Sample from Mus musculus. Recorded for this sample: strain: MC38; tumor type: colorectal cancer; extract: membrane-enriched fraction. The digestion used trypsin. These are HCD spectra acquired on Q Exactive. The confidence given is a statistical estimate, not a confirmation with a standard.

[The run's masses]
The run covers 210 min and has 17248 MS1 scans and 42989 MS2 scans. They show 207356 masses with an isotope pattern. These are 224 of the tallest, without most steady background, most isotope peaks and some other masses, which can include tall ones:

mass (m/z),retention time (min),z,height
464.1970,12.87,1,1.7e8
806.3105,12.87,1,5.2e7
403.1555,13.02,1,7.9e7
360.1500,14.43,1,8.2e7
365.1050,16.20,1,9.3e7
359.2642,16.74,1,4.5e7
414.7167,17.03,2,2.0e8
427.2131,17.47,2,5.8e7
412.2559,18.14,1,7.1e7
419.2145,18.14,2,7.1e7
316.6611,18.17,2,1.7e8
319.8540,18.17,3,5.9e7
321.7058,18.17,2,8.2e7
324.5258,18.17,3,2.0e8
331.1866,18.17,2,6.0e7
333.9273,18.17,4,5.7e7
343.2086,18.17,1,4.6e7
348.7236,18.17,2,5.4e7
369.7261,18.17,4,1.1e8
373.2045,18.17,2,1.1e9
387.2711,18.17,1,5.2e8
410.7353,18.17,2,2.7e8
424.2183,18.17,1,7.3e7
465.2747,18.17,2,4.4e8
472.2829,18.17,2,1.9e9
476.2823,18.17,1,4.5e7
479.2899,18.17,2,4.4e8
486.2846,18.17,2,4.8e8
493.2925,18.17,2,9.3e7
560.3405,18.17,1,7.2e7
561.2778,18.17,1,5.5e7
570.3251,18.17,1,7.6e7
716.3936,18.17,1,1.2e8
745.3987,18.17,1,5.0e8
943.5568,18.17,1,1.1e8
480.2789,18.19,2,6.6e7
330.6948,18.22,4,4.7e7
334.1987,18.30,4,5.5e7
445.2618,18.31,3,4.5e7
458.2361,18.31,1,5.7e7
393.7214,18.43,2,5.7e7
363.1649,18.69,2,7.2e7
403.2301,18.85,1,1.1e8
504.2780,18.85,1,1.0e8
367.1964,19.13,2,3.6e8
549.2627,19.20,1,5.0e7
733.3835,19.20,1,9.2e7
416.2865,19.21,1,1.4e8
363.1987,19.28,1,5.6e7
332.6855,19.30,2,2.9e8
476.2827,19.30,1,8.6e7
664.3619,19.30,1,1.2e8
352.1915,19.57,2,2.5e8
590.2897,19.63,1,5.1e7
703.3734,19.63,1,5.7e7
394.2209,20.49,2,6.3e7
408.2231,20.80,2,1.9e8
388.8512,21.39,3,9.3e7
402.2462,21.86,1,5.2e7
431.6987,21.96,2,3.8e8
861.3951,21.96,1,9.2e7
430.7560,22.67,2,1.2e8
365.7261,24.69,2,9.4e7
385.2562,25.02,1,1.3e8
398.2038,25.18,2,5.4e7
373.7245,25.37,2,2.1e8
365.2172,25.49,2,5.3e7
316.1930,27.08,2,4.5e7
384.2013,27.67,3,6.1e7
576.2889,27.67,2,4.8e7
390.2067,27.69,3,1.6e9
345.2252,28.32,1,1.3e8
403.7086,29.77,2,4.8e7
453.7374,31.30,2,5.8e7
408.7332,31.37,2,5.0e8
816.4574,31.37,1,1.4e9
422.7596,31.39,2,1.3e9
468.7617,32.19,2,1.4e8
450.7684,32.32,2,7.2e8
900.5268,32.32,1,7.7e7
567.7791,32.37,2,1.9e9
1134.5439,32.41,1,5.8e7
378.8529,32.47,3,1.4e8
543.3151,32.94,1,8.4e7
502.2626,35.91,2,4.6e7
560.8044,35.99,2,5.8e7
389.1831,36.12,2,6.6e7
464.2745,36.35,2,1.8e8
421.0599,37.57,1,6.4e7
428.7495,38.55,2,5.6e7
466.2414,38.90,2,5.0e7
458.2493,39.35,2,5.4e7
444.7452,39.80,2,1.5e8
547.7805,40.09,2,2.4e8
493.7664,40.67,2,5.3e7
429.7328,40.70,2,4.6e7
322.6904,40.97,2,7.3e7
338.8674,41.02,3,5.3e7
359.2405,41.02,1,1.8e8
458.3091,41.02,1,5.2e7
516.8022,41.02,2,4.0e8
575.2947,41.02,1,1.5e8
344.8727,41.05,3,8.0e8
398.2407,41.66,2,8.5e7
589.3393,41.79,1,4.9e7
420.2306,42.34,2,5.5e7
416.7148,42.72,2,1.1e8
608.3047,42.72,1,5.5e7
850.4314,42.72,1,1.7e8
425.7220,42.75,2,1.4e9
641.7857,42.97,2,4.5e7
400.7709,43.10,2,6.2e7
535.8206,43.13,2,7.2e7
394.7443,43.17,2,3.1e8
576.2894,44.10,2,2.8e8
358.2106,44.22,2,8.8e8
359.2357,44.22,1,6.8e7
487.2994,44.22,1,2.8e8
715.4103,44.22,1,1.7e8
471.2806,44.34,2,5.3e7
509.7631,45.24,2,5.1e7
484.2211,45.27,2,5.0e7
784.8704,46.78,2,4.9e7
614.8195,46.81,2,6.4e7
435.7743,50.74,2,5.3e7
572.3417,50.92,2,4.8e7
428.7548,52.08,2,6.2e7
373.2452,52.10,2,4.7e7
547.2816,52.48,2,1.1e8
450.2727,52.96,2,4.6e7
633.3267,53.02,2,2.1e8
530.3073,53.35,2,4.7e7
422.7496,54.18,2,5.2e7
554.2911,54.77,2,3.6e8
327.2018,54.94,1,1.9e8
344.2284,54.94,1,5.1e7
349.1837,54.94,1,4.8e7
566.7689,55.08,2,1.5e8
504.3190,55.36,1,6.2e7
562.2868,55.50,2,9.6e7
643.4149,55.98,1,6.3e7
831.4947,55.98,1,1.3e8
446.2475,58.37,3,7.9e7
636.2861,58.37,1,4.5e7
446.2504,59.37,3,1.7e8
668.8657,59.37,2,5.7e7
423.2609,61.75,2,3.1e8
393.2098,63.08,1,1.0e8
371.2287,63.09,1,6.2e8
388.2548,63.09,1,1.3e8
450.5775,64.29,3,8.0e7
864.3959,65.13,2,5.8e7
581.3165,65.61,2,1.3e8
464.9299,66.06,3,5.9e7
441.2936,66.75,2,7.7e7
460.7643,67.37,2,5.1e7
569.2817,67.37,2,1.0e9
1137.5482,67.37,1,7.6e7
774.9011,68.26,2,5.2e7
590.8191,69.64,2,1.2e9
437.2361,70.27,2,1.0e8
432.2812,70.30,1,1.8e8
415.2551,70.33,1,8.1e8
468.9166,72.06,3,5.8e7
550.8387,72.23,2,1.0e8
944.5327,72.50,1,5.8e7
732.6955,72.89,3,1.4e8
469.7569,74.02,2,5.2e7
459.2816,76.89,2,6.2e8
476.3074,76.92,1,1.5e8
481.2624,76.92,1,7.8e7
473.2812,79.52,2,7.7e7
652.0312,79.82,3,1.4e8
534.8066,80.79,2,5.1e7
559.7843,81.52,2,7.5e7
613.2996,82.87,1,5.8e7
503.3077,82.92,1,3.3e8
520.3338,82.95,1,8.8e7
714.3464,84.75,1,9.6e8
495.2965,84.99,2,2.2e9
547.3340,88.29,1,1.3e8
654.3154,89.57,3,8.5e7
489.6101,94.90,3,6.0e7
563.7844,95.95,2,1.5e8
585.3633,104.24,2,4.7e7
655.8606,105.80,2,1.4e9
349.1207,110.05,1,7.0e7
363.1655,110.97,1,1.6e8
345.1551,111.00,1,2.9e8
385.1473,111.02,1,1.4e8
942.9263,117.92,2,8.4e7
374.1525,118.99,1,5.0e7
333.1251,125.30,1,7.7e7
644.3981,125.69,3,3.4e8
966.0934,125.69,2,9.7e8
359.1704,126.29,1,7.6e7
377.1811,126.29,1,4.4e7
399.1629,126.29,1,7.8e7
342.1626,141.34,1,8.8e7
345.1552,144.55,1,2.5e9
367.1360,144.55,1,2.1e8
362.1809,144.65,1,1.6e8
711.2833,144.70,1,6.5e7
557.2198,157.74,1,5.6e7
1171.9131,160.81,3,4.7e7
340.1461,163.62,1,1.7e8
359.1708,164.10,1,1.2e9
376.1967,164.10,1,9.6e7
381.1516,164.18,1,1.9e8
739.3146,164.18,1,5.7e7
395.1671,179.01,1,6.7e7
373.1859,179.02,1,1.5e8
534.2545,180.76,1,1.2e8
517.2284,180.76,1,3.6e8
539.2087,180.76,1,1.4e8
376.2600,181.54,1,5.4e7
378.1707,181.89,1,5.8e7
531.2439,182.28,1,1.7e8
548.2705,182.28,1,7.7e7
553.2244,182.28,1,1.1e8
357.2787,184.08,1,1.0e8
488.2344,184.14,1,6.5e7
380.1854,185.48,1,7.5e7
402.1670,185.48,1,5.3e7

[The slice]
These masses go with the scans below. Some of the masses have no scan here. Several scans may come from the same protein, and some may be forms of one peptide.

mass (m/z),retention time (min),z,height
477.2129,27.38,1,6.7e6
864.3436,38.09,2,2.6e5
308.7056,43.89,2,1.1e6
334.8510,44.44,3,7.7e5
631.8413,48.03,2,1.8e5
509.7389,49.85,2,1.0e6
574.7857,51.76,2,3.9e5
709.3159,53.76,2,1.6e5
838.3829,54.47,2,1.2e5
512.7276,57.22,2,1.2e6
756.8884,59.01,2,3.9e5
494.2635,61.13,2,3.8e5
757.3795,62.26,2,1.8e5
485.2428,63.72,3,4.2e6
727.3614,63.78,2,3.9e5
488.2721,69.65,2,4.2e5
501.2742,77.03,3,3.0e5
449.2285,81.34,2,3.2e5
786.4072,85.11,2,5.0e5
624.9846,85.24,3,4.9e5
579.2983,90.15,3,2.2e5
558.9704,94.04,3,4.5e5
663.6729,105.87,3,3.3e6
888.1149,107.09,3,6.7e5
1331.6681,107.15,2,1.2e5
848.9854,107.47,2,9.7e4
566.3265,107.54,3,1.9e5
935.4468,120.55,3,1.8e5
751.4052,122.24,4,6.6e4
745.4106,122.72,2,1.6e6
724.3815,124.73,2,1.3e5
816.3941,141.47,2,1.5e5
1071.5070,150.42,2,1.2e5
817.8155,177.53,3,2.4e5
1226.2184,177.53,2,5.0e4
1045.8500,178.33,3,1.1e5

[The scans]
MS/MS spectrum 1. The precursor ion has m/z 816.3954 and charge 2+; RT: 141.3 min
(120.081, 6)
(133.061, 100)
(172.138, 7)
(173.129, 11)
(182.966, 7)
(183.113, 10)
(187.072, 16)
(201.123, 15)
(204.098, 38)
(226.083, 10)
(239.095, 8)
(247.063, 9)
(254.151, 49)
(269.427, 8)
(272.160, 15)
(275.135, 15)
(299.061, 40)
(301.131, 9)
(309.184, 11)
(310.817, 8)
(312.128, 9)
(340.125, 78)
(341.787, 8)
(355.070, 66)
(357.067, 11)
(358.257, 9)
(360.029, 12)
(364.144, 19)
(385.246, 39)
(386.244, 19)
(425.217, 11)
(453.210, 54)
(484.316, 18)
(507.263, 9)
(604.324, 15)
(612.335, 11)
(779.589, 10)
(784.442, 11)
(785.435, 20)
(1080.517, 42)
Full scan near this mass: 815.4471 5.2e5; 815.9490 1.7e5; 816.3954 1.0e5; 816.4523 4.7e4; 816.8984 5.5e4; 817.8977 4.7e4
Suggested sequence: LSPEGSVPTC[Carbamidomethyl]PLC[Carbamidomethyl]SK [possible, 60%]; something else [possible, 40%]
Annotated peaks: {"507.263": "y4", "604.324": "y5", "201.123": "b2", "183.113": "b2-H2O", "173.129": "a2"}

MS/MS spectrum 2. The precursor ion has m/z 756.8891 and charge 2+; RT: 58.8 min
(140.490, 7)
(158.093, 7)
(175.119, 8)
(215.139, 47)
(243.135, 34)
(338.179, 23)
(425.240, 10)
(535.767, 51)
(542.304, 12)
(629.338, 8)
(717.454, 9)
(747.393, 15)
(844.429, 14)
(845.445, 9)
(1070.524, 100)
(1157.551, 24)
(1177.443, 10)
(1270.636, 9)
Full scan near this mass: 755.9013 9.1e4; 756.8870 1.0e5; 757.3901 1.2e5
Suggested sequence: EILSPESQSPNGVR [confident, 99%]
Annotated peaks: {"175.119": "y1", "542.304": "y5", "629.338": "y6", "844.429": "y8", "1070.524": "y10", "535.767": "y10++", "1157.551": "y11", "1270.636": "y12", "243.135": "b2", "158.093": "y1-NH3", "425.240": "b4-H2O", "215.139": "a2"}

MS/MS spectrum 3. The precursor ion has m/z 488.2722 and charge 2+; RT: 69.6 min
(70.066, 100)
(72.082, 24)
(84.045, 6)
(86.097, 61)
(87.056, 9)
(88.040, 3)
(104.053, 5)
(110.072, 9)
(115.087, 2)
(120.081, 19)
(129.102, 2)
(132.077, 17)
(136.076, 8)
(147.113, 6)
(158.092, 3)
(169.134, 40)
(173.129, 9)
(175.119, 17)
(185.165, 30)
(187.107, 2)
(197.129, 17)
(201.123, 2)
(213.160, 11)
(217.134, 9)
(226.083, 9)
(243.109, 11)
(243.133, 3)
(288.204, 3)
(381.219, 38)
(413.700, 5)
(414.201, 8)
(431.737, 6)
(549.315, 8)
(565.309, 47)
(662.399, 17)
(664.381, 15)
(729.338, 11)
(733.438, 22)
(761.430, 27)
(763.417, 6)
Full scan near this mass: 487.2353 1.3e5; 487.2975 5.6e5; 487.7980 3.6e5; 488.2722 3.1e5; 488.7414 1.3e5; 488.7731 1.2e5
Suggested sequence: NQAINFLR [confident, 99%]
Annotated peaks: {"175.119": "y1", "288.204": "y2", "549.315": "y4", "662.399": "y5", "733.438": "y6", "243.109": "b2", "158.092": "y1-NH3", "226.083": "b2-NH3", "87.056": "a1", "84.045": "immonium Q-NH3", "86.097": "immonium L/I", "120.081": "immonium F"}

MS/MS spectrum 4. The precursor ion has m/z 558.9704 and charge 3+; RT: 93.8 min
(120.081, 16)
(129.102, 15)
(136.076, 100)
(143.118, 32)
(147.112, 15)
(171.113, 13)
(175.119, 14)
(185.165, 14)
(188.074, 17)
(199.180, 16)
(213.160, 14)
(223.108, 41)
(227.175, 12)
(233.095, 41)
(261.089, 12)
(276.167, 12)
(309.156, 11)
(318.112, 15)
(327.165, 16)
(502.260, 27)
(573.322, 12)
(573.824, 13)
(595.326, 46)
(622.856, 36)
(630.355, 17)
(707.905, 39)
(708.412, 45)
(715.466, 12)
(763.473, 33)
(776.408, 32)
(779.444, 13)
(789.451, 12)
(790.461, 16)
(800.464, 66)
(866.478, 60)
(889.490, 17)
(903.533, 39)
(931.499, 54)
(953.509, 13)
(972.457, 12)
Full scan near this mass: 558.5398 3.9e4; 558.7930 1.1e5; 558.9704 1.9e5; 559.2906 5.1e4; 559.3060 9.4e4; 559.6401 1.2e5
Suggested sequence: MEGIVTIMGLKPETR [confident, 99%]
Annotated peaks: {"175.119": "y1", "276.167": "y2", "502.260": "y4", "630.355": "y5", "800.464": "y7", "931.499": "y8", "573.322": "y10++", "622.856": "y11++", "707.905": "y13++", "261.089": "b2", "318.112": "b3", "233.095": "a2", "573.824": "y10++ isotope", "708.412": "y13++ isotope"}

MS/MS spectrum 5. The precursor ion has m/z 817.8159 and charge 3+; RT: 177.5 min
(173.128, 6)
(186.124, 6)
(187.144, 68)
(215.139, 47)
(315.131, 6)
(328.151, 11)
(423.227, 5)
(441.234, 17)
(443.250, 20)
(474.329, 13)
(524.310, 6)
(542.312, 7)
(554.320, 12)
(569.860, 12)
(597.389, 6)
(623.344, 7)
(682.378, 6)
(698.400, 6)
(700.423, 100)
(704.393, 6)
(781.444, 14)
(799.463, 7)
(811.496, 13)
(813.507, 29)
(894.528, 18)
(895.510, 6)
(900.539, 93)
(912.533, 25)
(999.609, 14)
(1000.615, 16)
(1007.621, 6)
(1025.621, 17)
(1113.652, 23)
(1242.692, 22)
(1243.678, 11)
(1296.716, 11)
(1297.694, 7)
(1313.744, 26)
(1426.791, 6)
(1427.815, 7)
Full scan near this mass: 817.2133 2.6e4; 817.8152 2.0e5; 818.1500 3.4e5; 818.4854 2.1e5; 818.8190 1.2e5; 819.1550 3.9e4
Suggested sequence: TLLDVVSALLLAENVSLPETLIK [confident, 99%]
Annotated peaks: {"187.144": "y3++", "474.329": "y4", "700.423": "y6", "813.507": "y7", "900.539": "y8", "999.609": "y9", "1113.652": "y10", "1242.692": "y11", "215.139": "b2", "443.250": "b4", "542.312": "b5", "799.463": "b8", "912.533": "b9", "1025.621": "b10", "524.310": "b5-H2O", "781.444": "b8-H2O", "894.528": "b9-H2O", "1007.621": "b10-H2O", "315.131": "int AEN", "328.151": "int PET", "441.234": "int LPET", "554.320": "int PETLI", "1000.615": "y9 isotope"}

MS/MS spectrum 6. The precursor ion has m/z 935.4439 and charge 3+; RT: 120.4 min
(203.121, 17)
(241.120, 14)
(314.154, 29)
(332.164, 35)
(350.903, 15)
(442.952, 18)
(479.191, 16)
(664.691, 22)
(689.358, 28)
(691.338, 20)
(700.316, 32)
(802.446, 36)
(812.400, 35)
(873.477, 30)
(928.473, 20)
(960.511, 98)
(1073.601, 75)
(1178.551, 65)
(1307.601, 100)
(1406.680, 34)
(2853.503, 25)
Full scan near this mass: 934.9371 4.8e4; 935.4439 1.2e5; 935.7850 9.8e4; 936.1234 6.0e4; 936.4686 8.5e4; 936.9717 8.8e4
Suggested sequence: QLAEEEPMDTDQGSTVLSAIQSEVAR [possible, 60%]; something else [possible, 40%]
Annotated peaks: {"689.358": "y6", "802.446": "y7", "873.477": "y8", "960.511": "y9", "1073.601": "y10", "700.316": "b6"}

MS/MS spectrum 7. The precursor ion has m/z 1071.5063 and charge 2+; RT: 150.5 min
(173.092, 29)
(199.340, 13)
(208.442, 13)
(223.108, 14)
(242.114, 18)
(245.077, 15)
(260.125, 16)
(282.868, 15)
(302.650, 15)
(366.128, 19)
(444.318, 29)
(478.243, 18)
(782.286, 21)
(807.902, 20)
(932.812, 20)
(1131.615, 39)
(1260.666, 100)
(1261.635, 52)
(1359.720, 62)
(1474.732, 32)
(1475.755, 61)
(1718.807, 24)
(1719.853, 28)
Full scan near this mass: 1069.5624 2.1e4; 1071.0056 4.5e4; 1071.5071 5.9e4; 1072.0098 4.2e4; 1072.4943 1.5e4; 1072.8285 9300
Suggested sequence: TASYDEDVETYFFEALLK as its M+1 isotope [probable, 90%]
Annotated peaks: {"444.318": "y4", "1131.615": "y9", "1260.666": "y10", "1359.720": "y11", "1474.732": "y12", "1718.807": "y14", "173.092": "b2", "260.125": "b3", "782.286": "b7", "242.114": "b3-H2O", "245.077": "int DE", "366.128": "int SYD"}

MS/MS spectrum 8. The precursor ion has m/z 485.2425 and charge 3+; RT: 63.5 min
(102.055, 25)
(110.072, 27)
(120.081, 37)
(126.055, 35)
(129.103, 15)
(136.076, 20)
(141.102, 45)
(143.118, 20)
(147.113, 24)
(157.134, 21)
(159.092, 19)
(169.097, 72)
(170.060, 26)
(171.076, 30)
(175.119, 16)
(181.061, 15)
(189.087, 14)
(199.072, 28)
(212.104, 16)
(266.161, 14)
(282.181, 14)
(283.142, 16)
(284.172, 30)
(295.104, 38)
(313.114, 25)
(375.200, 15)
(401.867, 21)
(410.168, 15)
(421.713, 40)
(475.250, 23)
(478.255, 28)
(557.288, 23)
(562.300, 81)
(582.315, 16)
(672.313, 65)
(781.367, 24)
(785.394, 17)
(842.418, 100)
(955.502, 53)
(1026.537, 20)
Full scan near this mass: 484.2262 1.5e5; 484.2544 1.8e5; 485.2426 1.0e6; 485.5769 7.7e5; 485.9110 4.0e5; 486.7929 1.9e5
Suggested sequence: ESNPALGIDC[Carbamidomethyl]LHK [confident, 99%]
Annotated peaks: {"147.113": "y1", "284.172": "y2", "557.288": "y4", "672.313": "y5", "785.394": "y6", "842.418": "y7", "421.713": "y7++", "955.502": "y8", "478.255": "y8++", "1026.537": "y9", "562.300": "y10++", "375.200": "y10+++", "129.103": "y1-H2O", "266.161": "y2-H2O", "199.072": "b2-H2O", "313.114": "b3-H2O", "410.168": "b4-H2O", "102.055": "a1", "189.087": "a2", "141.102": "int PA-CO", "169.097": "int PA", "212.104": "int NP", "282.181": "int PAL", "283.142": "int NPA", "110.072": "immonium H"}

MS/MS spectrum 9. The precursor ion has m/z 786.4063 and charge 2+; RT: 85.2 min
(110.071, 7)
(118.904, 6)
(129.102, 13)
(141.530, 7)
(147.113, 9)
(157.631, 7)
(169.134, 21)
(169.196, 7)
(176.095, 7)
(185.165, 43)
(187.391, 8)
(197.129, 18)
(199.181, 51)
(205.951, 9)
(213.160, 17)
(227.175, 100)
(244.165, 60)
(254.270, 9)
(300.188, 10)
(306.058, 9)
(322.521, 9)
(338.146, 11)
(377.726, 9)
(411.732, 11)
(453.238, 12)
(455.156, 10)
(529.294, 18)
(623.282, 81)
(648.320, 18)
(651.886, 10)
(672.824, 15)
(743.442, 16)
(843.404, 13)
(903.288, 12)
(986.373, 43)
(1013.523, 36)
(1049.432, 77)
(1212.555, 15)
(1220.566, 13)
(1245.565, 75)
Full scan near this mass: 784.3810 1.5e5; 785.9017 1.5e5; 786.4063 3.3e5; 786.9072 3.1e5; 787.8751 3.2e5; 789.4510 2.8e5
Suggested sequence: LVSMQENLQGLDPK [probable, 90%]
Annotated peaks: {"147.113": "y1", "244.165": "y2", "529.294": "y5", "1013.523": "y9", "213.160": "b2", "300.188": "b3", "129.102": "y1-H2O", "185.165": "a2"}

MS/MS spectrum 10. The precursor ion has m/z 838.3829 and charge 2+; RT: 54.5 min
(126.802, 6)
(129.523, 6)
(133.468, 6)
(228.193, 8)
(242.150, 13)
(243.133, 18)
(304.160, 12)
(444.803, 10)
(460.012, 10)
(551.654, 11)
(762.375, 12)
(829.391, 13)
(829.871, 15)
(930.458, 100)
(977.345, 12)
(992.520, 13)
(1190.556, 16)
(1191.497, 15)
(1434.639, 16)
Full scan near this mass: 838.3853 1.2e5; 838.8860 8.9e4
Suggested sequence: QIEDMEPAPSSSSAAR [probable, 90%]
Annotated peaks: {"762.375": "y8", "930.458": "y10", "1190.556": "y12", "1434.639": "y14", "242.150": "b2", "829.391": "precursor-H2O++", "829.871": "precursor-NH3++", "243.133": "int IE"}

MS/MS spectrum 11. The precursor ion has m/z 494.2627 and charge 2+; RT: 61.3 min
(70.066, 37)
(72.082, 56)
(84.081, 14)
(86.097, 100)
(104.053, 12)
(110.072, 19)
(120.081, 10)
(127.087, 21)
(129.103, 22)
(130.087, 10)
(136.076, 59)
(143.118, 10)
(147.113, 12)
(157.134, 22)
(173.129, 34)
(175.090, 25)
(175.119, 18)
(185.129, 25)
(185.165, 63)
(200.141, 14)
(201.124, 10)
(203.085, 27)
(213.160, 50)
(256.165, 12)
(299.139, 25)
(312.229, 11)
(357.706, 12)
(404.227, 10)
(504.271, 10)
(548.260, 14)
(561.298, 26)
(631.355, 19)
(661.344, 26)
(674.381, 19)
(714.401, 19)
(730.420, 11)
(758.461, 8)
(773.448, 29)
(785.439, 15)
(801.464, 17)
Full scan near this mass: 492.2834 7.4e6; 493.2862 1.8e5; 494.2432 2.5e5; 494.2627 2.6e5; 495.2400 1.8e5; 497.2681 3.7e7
Suggested sequence: AMAPILDEK [likely, 70%]; something else [unlikely, 30%]
Annotated peaks: {"147.113": "y1", "504.271": "y4", "714.401": "y6", "357.706": "y6++", "785.439": "y7", "203.085": "b2", "129.103": "y1-H2O", "130.087": "y1-NH3", "175.090": "a2", "70.066": "immonium P", "84.081": "immonium K-NH3", "86.097": "immonium L/I", "104.053": "immonium M"}

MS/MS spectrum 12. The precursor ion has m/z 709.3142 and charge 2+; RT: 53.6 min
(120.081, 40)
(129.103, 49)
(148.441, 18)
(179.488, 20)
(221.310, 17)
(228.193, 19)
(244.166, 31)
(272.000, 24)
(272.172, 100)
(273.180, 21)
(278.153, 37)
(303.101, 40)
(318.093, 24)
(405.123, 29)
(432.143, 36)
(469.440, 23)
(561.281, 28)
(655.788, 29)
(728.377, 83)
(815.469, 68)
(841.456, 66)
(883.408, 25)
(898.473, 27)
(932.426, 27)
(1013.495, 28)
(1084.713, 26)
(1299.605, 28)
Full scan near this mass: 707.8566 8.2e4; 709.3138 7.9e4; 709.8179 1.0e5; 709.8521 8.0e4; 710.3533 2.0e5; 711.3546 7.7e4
Suggested sequence: unknown

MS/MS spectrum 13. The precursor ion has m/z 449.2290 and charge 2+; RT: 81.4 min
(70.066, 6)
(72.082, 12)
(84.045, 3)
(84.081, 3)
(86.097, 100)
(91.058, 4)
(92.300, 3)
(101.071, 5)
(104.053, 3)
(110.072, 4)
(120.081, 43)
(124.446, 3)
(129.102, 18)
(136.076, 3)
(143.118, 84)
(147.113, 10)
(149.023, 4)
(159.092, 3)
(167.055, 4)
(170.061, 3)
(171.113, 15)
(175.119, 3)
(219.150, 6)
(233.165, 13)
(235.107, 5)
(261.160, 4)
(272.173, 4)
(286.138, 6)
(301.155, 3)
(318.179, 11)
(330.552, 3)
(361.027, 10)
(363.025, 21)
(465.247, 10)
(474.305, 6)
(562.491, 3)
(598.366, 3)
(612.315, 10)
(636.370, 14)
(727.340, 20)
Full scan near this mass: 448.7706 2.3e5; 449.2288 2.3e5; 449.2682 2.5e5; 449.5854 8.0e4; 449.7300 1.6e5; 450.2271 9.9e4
Suggested sequence: GLDFFGNK [confident, 99%]
Annotated peaks: {"147.113": "y1", "261.160": "y2", "318.179": "y3", "465.247": "y4", "612.315": "y5", "727.340": "y6", "171.113": "b2", "286.138": "b3", "129.102": "y1-H2O", "301.155": "y3-NH3", "143.118": "a2", "84.081": "immonium K-NH3", "86.097": "immonium L/I", "120.081": "immonium F"}

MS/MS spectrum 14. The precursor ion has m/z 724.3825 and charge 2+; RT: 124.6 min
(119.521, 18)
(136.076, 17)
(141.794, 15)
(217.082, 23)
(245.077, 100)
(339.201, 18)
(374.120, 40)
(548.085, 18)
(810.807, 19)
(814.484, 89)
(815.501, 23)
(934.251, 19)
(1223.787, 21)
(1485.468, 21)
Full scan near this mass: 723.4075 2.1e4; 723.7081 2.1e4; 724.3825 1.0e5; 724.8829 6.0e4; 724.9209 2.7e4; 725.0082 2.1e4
Suggested sequence: DEELFPLQVVMK [probable, 90%]
Annotated peaks: {"814.484": "y7", "245.077": "b2", "374.120": "b3", "217.082": "a2", "339.201": "int PLQ"}

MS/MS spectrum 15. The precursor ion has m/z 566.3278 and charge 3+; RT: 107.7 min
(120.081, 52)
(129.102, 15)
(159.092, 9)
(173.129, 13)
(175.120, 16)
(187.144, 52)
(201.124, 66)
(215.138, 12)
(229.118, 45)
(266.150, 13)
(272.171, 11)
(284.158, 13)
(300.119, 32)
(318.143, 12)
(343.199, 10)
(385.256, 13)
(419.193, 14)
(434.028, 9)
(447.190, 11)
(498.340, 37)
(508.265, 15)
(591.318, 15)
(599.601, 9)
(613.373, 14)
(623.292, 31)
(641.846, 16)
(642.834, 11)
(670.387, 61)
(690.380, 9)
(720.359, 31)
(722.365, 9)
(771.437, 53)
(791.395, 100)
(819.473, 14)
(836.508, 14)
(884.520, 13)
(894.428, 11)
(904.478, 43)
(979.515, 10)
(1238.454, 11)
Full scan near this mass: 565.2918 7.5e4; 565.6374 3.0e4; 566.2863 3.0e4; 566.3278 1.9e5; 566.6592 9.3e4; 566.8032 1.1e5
Suggested sequence: TIQTIQGAITGDILPR [confident, 99%]
Annotated peaks: {"175.120": "y1", "272.171": "y2", "385.256": "y3", "498.340": "y4", "613.373": "y5", "670.387": "y6", "771.437": "y7", "884.520": "y8", "215.138": "b2", "343.199": "b3", "187.144": "a2"}

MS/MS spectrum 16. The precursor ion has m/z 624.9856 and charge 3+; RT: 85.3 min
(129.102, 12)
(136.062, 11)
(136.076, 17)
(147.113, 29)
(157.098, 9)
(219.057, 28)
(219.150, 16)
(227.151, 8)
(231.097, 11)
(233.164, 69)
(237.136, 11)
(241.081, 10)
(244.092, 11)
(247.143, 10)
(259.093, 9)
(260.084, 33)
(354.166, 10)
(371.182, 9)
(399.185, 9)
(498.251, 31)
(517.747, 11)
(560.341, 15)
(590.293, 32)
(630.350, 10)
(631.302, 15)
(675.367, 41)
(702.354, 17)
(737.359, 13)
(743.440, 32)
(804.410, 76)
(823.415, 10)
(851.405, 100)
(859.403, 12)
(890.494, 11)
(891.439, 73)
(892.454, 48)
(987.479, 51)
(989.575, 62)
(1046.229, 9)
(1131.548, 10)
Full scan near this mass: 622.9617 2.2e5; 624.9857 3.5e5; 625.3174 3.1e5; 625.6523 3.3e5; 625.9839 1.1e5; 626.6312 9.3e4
Suggested sequence: EEIVHFNISEDNTVVK [probable, 90%]
Annotated peaks: {"147.113": "y1", "560.341": "y5", "675.367": "y6", "804.410": "y7", "891.439": "y8", "259.093": "b2", "129.102": "y1-H2O", "241.081": "b2-H2O", "354.166": "b3-H2O", "590.293": "b5-H2O", "737.359": "b6-H2O", "851.405": "b7-H2O", "231.097": "a2", "237.136": "int VH"}

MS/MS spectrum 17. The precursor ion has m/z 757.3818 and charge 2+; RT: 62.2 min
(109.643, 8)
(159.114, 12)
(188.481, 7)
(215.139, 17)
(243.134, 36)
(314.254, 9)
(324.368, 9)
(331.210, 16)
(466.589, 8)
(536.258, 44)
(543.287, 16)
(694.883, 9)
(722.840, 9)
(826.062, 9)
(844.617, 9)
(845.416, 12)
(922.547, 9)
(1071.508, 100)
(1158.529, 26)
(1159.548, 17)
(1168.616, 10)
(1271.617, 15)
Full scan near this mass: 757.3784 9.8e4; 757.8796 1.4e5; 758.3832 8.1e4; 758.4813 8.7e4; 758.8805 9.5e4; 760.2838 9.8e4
Relative to scan 2, the neutral mass is about 0.99 Da heavier. The peaks in common include that scan's b2. Shifted by that mass, divided by the ion's charge: that scan's y5 to 543.287, y8 to 845.416, y10 to 1071.508, y10++ to 536.258, y11 to 1158.529.
Suggested sequence: EILSPESQSPN[Deamidated]GVR [probable, 90%]
Annotated peaks: {"331.210": "y3", "543.287": "y5", "845.416": "y8", "1071.508": "y10", "536.258": "y10++", "1158.529": "y11", "1271.617": "y12", "243.134": "b2", "215.139": "a2"}

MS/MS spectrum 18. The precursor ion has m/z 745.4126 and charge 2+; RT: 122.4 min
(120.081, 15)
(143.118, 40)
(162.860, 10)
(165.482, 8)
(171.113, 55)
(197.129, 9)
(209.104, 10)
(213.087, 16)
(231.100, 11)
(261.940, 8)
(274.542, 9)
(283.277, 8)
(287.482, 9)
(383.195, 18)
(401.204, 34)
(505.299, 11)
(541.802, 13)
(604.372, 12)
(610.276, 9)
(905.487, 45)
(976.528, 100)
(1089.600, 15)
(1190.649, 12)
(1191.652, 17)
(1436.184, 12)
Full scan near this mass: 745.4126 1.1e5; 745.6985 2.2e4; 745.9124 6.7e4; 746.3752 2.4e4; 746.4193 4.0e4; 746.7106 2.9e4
Suggested sequence: GLETIASDVVSLASK [confident, 99%]
Annotated peaks: {"505.299": "y5", "604.372": "y6", "905.487": "y9", "976.528": "y10", "1089.600": "y11", "1190.649": "y12", "171.113": "b2", "401.204": "b4", "383.195": "b4-H2O", "143.118": "a2"}

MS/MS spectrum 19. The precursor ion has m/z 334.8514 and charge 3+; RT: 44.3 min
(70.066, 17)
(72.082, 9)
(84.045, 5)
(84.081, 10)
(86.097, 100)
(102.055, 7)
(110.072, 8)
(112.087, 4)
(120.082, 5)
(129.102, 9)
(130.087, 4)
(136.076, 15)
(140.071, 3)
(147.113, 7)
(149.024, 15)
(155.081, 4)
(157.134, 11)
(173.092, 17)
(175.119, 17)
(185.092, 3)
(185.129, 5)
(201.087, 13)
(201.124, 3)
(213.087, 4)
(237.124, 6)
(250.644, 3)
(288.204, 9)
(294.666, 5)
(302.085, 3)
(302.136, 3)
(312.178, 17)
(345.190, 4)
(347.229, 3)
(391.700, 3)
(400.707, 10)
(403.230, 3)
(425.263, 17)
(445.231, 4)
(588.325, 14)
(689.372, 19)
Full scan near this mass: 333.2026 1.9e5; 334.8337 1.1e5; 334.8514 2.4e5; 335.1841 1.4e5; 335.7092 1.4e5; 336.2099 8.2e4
Suggested sequence: LAETYLHR [confident, 99%]
Annotated peaks: {"175.119": "y1", "312.178": "y2", "425.263": "y3", "588.325": "y4", "294.666": "y4++", "689.372": "y5", "345.190": "y5++", "445.231": "y7++", "185.129": "b2", "400.707": "y6-H2O++", "157.134": "a2", "173.092": "int AE-CO", "201.087": "int AE", "302.136": "int AET", "84.045": "immonium E-H2O", "86.097": "immonium L/I", "102.055": "immonium E", "110.072": "immonium H", "112.087": "immonium R-NH3", "136.076": "immonium Y"}

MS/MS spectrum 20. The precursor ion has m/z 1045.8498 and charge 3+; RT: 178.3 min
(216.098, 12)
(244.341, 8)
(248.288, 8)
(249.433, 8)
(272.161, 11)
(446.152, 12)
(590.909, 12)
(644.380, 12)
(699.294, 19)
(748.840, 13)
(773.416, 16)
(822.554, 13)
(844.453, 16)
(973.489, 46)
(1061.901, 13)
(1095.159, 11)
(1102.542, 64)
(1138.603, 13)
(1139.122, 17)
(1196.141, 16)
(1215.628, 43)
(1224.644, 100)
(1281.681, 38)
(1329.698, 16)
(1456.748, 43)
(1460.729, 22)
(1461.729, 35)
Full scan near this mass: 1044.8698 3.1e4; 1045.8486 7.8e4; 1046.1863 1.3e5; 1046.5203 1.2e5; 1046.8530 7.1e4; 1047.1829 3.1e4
Suggested sequence: SQDDEIGDGTTGVVVLAGALLEEAEQLLDR plus a sodium ion in place of a proton (+21.982 Da), site not determined [possible, 40%]; something else [possible, 60%]
Annotated peaks: {"644.380": "y5", "773.416": "y6", "844.453": "y7", "973.489": "y8", "1102.542": "y9", "1215.628": "y10", "1456.748": "y13", "1196.141": "y23++", "1224.644": "y24++", "1460.729": "y28++", "216.098": "b2", "446.152": "b4"}

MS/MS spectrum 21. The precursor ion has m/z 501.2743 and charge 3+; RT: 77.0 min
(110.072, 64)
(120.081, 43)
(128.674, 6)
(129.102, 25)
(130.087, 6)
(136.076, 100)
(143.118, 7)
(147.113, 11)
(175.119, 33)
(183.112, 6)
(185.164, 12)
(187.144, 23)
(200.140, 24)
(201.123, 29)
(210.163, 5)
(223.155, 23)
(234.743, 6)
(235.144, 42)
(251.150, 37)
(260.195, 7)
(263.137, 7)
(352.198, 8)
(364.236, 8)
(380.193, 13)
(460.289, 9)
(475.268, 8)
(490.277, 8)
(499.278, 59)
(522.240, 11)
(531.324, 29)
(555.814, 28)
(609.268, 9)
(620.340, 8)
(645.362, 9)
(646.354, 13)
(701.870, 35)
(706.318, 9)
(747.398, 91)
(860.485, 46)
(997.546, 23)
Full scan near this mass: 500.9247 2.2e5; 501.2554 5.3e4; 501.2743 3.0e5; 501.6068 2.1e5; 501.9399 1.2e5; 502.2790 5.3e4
Suggested sequence: VYEIHITDASVVR [confident, 99%]
Annotated peaks: {"175.119": "y1", "460.289": "y4", "531.324": "y5", "646.354": "y6", "747.398": "y7", "860.485": "y8", "997.546": "y9", "499.278": "y9++", "555.814": "y10++", "620.340": "y11++", "701.870": "y12++", "263.137": "b2", "235.144": "a2", "223.155": "int IH-CO", "251.150": "int IH", "352.198": "int HIT", "364.236": "int IHI", "380.193": "int EIH", "110.072": "immonium H", "136.076": "immonium Y"}

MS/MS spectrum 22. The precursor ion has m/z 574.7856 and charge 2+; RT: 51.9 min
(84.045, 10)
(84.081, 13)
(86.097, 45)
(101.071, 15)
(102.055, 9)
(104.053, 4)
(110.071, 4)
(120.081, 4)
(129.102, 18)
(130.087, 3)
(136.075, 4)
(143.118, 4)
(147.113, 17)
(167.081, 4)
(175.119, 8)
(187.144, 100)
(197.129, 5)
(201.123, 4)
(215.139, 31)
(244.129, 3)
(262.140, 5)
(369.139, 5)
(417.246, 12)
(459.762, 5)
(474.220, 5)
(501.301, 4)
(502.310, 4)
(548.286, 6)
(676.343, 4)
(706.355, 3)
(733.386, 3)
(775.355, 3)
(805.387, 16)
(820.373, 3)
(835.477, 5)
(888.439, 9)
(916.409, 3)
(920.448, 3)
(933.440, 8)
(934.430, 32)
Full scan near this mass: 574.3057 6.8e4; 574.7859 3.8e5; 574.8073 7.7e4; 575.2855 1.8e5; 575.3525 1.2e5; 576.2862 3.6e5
Suggested sequence: TLEEQMGNVK [confident, 99%]
Annotated peaks: {"147.113": "y1", "417.246": "y4", "548.286": "y5", "676.343": "y6", "805.387": "y7", "934.430": "y8", "215.139": "b2", "129.102": "y1-H2O", "130.087": "y1-NH3", "197.129": "b2-H2O", "187.144": "a2", "84.045": "immonium E-H2O", "84.081": "immonium K-NH3", "86.097": "immonium L/I", "101.071": "immonium Q", "102.055": "immonium E", "104.053": "immonium M"}

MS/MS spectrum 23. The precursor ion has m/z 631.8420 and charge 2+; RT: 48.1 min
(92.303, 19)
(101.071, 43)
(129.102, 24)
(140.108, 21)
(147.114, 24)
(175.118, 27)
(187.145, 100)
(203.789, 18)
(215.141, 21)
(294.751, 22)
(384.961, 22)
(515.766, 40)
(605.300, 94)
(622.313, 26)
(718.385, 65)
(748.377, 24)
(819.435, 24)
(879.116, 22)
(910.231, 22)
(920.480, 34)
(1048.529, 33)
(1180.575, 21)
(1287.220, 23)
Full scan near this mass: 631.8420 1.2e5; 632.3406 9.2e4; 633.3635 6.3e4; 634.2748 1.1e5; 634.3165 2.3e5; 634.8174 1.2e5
Suggested sequence: TIQTTLGASSQR [confident, 99%]
Annotated peaks: {"175.118": "y1", "605.300": "y6", "718.385": "y7", "819.435": "y8", "920.480": "y9", "1048.529": "y10", "215.141": "b2", "515.766": "y10-H2O++", "187.145": "a2", "101.071": "immonium Q"}

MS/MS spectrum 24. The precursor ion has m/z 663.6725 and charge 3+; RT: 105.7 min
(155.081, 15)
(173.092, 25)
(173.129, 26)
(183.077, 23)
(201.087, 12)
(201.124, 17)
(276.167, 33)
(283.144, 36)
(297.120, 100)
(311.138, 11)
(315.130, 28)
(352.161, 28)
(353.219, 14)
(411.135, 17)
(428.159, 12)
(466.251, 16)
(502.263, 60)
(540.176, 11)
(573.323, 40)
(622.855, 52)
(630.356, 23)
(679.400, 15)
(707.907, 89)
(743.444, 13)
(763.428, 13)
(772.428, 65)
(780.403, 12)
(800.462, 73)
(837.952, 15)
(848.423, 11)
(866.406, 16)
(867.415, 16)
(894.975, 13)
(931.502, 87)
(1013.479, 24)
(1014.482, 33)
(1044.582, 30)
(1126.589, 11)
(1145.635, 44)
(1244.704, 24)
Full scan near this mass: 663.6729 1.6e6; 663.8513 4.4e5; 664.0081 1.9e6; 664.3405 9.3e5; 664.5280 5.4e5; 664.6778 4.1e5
Compared with scan 4, the neutral mass is about 314.11 Da heavier. The peaks in common include scan 4's y2, y4, y5, y7, y8, y10++, y11++ and y13++.
Suggested sequence: EANMEGIVTIMGLKPETR [probable, 90%]
Annotated peaks: {"276.167": "y2", "502.263": "y4", "630.356": "y5", "743.444": "y6", "800.462": "y7", "931.502": "y8", "466.251": "y8++", "1044.582": "y9", "1145.635": "y10", "573.323": "y10++", "1244.704": "y11", "622.855": "y11++", "679.400": "y12++", "707.907": "y13++", "772.428": "y14++", "837.952": "y15++", "894.975": "y16++", "201.087": "b2", "315.130": "b3", "763.428": "y14-H2O++", "183.077": "b2-H2O", "297.120": "b3-H2O", "428.159": "b4-H2O", "848.423": "b16-H2O++", "173.092": "a2", "173.129": "int VT-CO", "201.124": "int VT"}

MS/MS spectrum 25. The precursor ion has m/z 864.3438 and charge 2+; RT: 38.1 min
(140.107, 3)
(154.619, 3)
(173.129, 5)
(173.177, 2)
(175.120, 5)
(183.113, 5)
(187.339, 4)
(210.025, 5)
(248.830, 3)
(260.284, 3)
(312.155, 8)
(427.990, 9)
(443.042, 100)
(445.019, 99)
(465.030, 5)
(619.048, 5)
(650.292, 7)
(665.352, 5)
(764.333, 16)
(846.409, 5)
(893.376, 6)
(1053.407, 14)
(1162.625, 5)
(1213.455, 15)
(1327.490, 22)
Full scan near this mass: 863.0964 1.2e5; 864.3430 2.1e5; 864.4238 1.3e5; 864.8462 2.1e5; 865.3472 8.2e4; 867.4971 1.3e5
Suggested sequence: VTEANC[Carbamidomethyl]C[Carbamidomethyl]ENSEQMR [confident, 99%]
Annotated peaks: {"175.120": "y1", "650.292": "y5", "764.333": "y6", "893.376": "y7", "1053.407": "y8", "1213.455": "y9", "1327.490": "y10", "183.113": "b2-H2O", "312.155": "b3-H2O", "173.129": "a2"}

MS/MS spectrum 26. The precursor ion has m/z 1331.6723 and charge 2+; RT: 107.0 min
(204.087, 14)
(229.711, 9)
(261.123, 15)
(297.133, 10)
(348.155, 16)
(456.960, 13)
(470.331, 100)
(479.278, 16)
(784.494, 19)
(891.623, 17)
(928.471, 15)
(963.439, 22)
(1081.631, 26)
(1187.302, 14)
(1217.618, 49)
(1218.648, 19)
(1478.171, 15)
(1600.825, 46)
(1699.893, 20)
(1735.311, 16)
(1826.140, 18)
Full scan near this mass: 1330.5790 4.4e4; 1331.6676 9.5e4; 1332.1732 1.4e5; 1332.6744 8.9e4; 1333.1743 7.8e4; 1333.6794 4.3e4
Suggested sequence: VEPYSSTAQVQFDEPEATGGVPILK [probable, 90%]
Annotated peaks: {"470.331": "y4", "784.494": "y8", "1081.631": "y11", "1600.825": "y15", "1699.893": "y16", "1217.618": "y23++", "963.439": "b9", "261.123": "int PY", "348.155": "int PYS"}

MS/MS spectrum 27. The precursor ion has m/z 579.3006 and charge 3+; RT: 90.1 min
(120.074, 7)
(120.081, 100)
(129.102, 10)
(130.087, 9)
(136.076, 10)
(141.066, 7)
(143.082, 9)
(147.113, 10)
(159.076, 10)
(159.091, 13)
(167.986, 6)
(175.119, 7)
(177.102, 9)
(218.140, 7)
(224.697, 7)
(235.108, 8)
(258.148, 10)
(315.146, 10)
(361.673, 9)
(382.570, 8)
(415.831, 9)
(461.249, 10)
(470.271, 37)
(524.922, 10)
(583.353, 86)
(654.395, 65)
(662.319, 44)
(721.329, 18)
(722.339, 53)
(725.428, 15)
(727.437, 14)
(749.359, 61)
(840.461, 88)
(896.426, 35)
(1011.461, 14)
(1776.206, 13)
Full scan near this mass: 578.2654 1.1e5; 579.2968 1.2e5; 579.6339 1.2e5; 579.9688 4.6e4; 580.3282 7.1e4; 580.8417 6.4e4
Suggested sequence: RLEALAADFSSNWQK [confident, 99%]
Annotated peaks: {"147.113": "y1", "461.249": "y3", "662.319": "y5", "749.359": "y6", "896.426": "y7", "1011.461": "y8", "470.271": "b4", "583.353": "b5", "654.395": "b6", "725.428": "b7", "840.461": "b8", "129.102": "y1-H2O", "130.087": "y1-NH3", "258.148": "y2-NH3", "143.082": "int AA", "235.108": "int FS", "315.146": "int WQ", "120.081": "immonium F", "159.091": "immonium W"}

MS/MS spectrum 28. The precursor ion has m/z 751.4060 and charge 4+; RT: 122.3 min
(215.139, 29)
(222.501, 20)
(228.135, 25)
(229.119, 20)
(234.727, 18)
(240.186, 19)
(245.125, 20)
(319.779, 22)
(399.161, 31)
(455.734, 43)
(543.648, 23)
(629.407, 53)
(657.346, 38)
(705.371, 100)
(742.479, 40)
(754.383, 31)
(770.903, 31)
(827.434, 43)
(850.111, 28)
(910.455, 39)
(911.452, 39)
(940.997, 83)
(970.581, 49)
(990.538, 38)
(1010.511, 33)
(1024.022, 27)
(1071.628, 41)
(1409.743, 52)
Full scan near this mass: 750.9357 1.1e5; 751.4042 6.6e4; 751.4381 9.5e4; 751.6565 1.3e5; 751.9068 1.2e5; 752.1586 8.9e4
Suggested sequence: TPQVEQAVGIVGAVIMPHNMYLHSALVK [probable, 90%]
Annotated peaks: {"1409.743": "y12", "705.371": "y12++", "770.903": "y13++", "827.434": "y14++", "940.997": "y17++", "990.538": "y18++", "754.383": "b7", "910.455": "b9", "228.135": "int QV", "229.119": "int VE", "911.452": "b9 isotope"}

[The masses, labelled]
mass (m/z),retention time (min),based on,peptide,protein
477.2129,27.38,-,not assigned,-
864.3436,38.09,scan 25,VTEANC[Carbamidomethyl]C[Carbamidomethyl]ENSEQMR,Utp20
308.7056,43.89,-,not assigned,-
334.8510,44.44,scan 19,LAETYLHR,Ddx6
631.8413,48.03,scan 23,TIQTTLGASSQR,Scara3
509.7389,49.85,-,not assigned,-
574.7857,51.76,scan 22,TLEEQMGNVK,Utp20
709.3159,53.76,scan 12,not assigned,-
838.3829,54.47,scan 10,QIEDMEPAPSSSSAAR,Wdr70
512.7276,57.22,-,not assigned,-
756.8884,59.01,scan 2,EILSPESQSPNGVR,Rrp1b
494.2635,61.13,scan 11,AMAPILDEK (uncertain),"Utp20, if the peptide is right"
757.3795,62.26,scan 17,EILSPESQSPN[Deamidated]GVR,Rrp1b
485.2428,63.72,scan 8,ESNPALGIDC[Carbamidomethyl]LHK,Cct5
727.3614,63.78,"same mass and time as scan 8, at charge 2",ESNPALGIDC[Carbamidomethyl]LHK,Cct5
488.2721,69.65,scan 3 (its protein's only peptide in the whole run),NQAINFLR,Chmp1b2 (rests on one peptide)
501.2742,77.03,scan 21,VYEIHITDASVVR,Wdr70
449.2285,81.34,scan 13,GLDFFGNK,Ddx52
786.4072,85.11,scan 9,LVSMQENLQGLDPK,Scara3
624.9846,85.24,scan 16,EEIVHFNISEDNTVVK,Utp20
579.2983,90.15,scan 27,RLEALAADFSSNWQK,Sun2
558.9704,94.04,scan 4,MEGIVTIMGLKPETR,Ncam1
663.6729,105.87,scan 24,EANMEGIVTIMGLKPETR,Ncam1
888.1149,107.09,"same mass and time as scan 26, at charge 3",VEPYSSTAQVQFDEPEATGGVPILK,Ncam1
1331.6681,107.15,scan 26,VEPYSSTAQVQFDEPEATGGVPILK,Ncam1
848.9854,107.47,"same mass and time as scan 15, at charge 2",TIQTIQGAITGDILPR,Utp20
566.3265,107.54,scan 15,TIQTIQGAITGDILPR,Utp20
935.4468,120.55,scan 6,QLAEEEPMDTDQGSTVLSAIQSEVAR (uncertain),"Uchl5, if the peptide is right"
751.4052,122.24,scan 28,TPQVEQAVGIVGAVIMPHNMYLHSALVK,Slc11a2
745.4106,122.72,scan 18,GLETIASDVVSLASK,Dlat
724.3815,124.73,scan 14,DEELFPLQVVMK,Washc4
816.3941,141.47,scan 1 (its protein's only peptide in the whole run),LSPEGSVPTC[Carbamidomethyl]PLC[Carbamidomethyl]SK (uncertain),"Zbtb42, if the peptide is right (rests on one peptide)"
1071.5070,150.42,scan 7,TASYDEDVETYFFEALLK as its M+1 isotope,Utp20
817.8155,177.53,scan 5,TLLDVVSALLLAENVSLPETLIK,Utp20
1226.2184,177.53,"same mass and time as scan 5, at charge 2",TLLDVVSALLLAENVSLPETLIK,Utp20
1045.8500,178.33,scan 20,"SQDDEIGDGTTGVVVLAGALLEEAEQLLDR plus a sodium ion in place of a proton (+21.982 Da), site not determined (only a guess)","Cct5, if the peptide is right"

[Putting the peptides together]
- Scans 4, 24 and 26: 3 peptides of Neural cell adhesion molecule 1 (Ncam1, P13595). These scans cover residues 509-533 and 555-572 of its 1115 residues.
- Scans 5, 7, 15, 16, 22 and 25: 6 peptides of Small subunit processome component 20 homolog (Utp20, Q5XG71). These scans cover residues 37-54, 307-320, 364-386, 987-1002, 1689-1698 and 1775-1790 of its 2788 residues. Scan 11 may belong here too.
- Scans 9 and 23: 2 peptides of Scavenger receptor class A member 3 (Scara3, Q8C850). These scans cover residues 98-111 and 278-289 of its 606 residues.
- Scans 10 and 21: 2 peptides of WD repeat-containing protein 70 (Wdr70, Q3TWF6). These scans cover residues 76-91 and 467-479 of its 657 residues.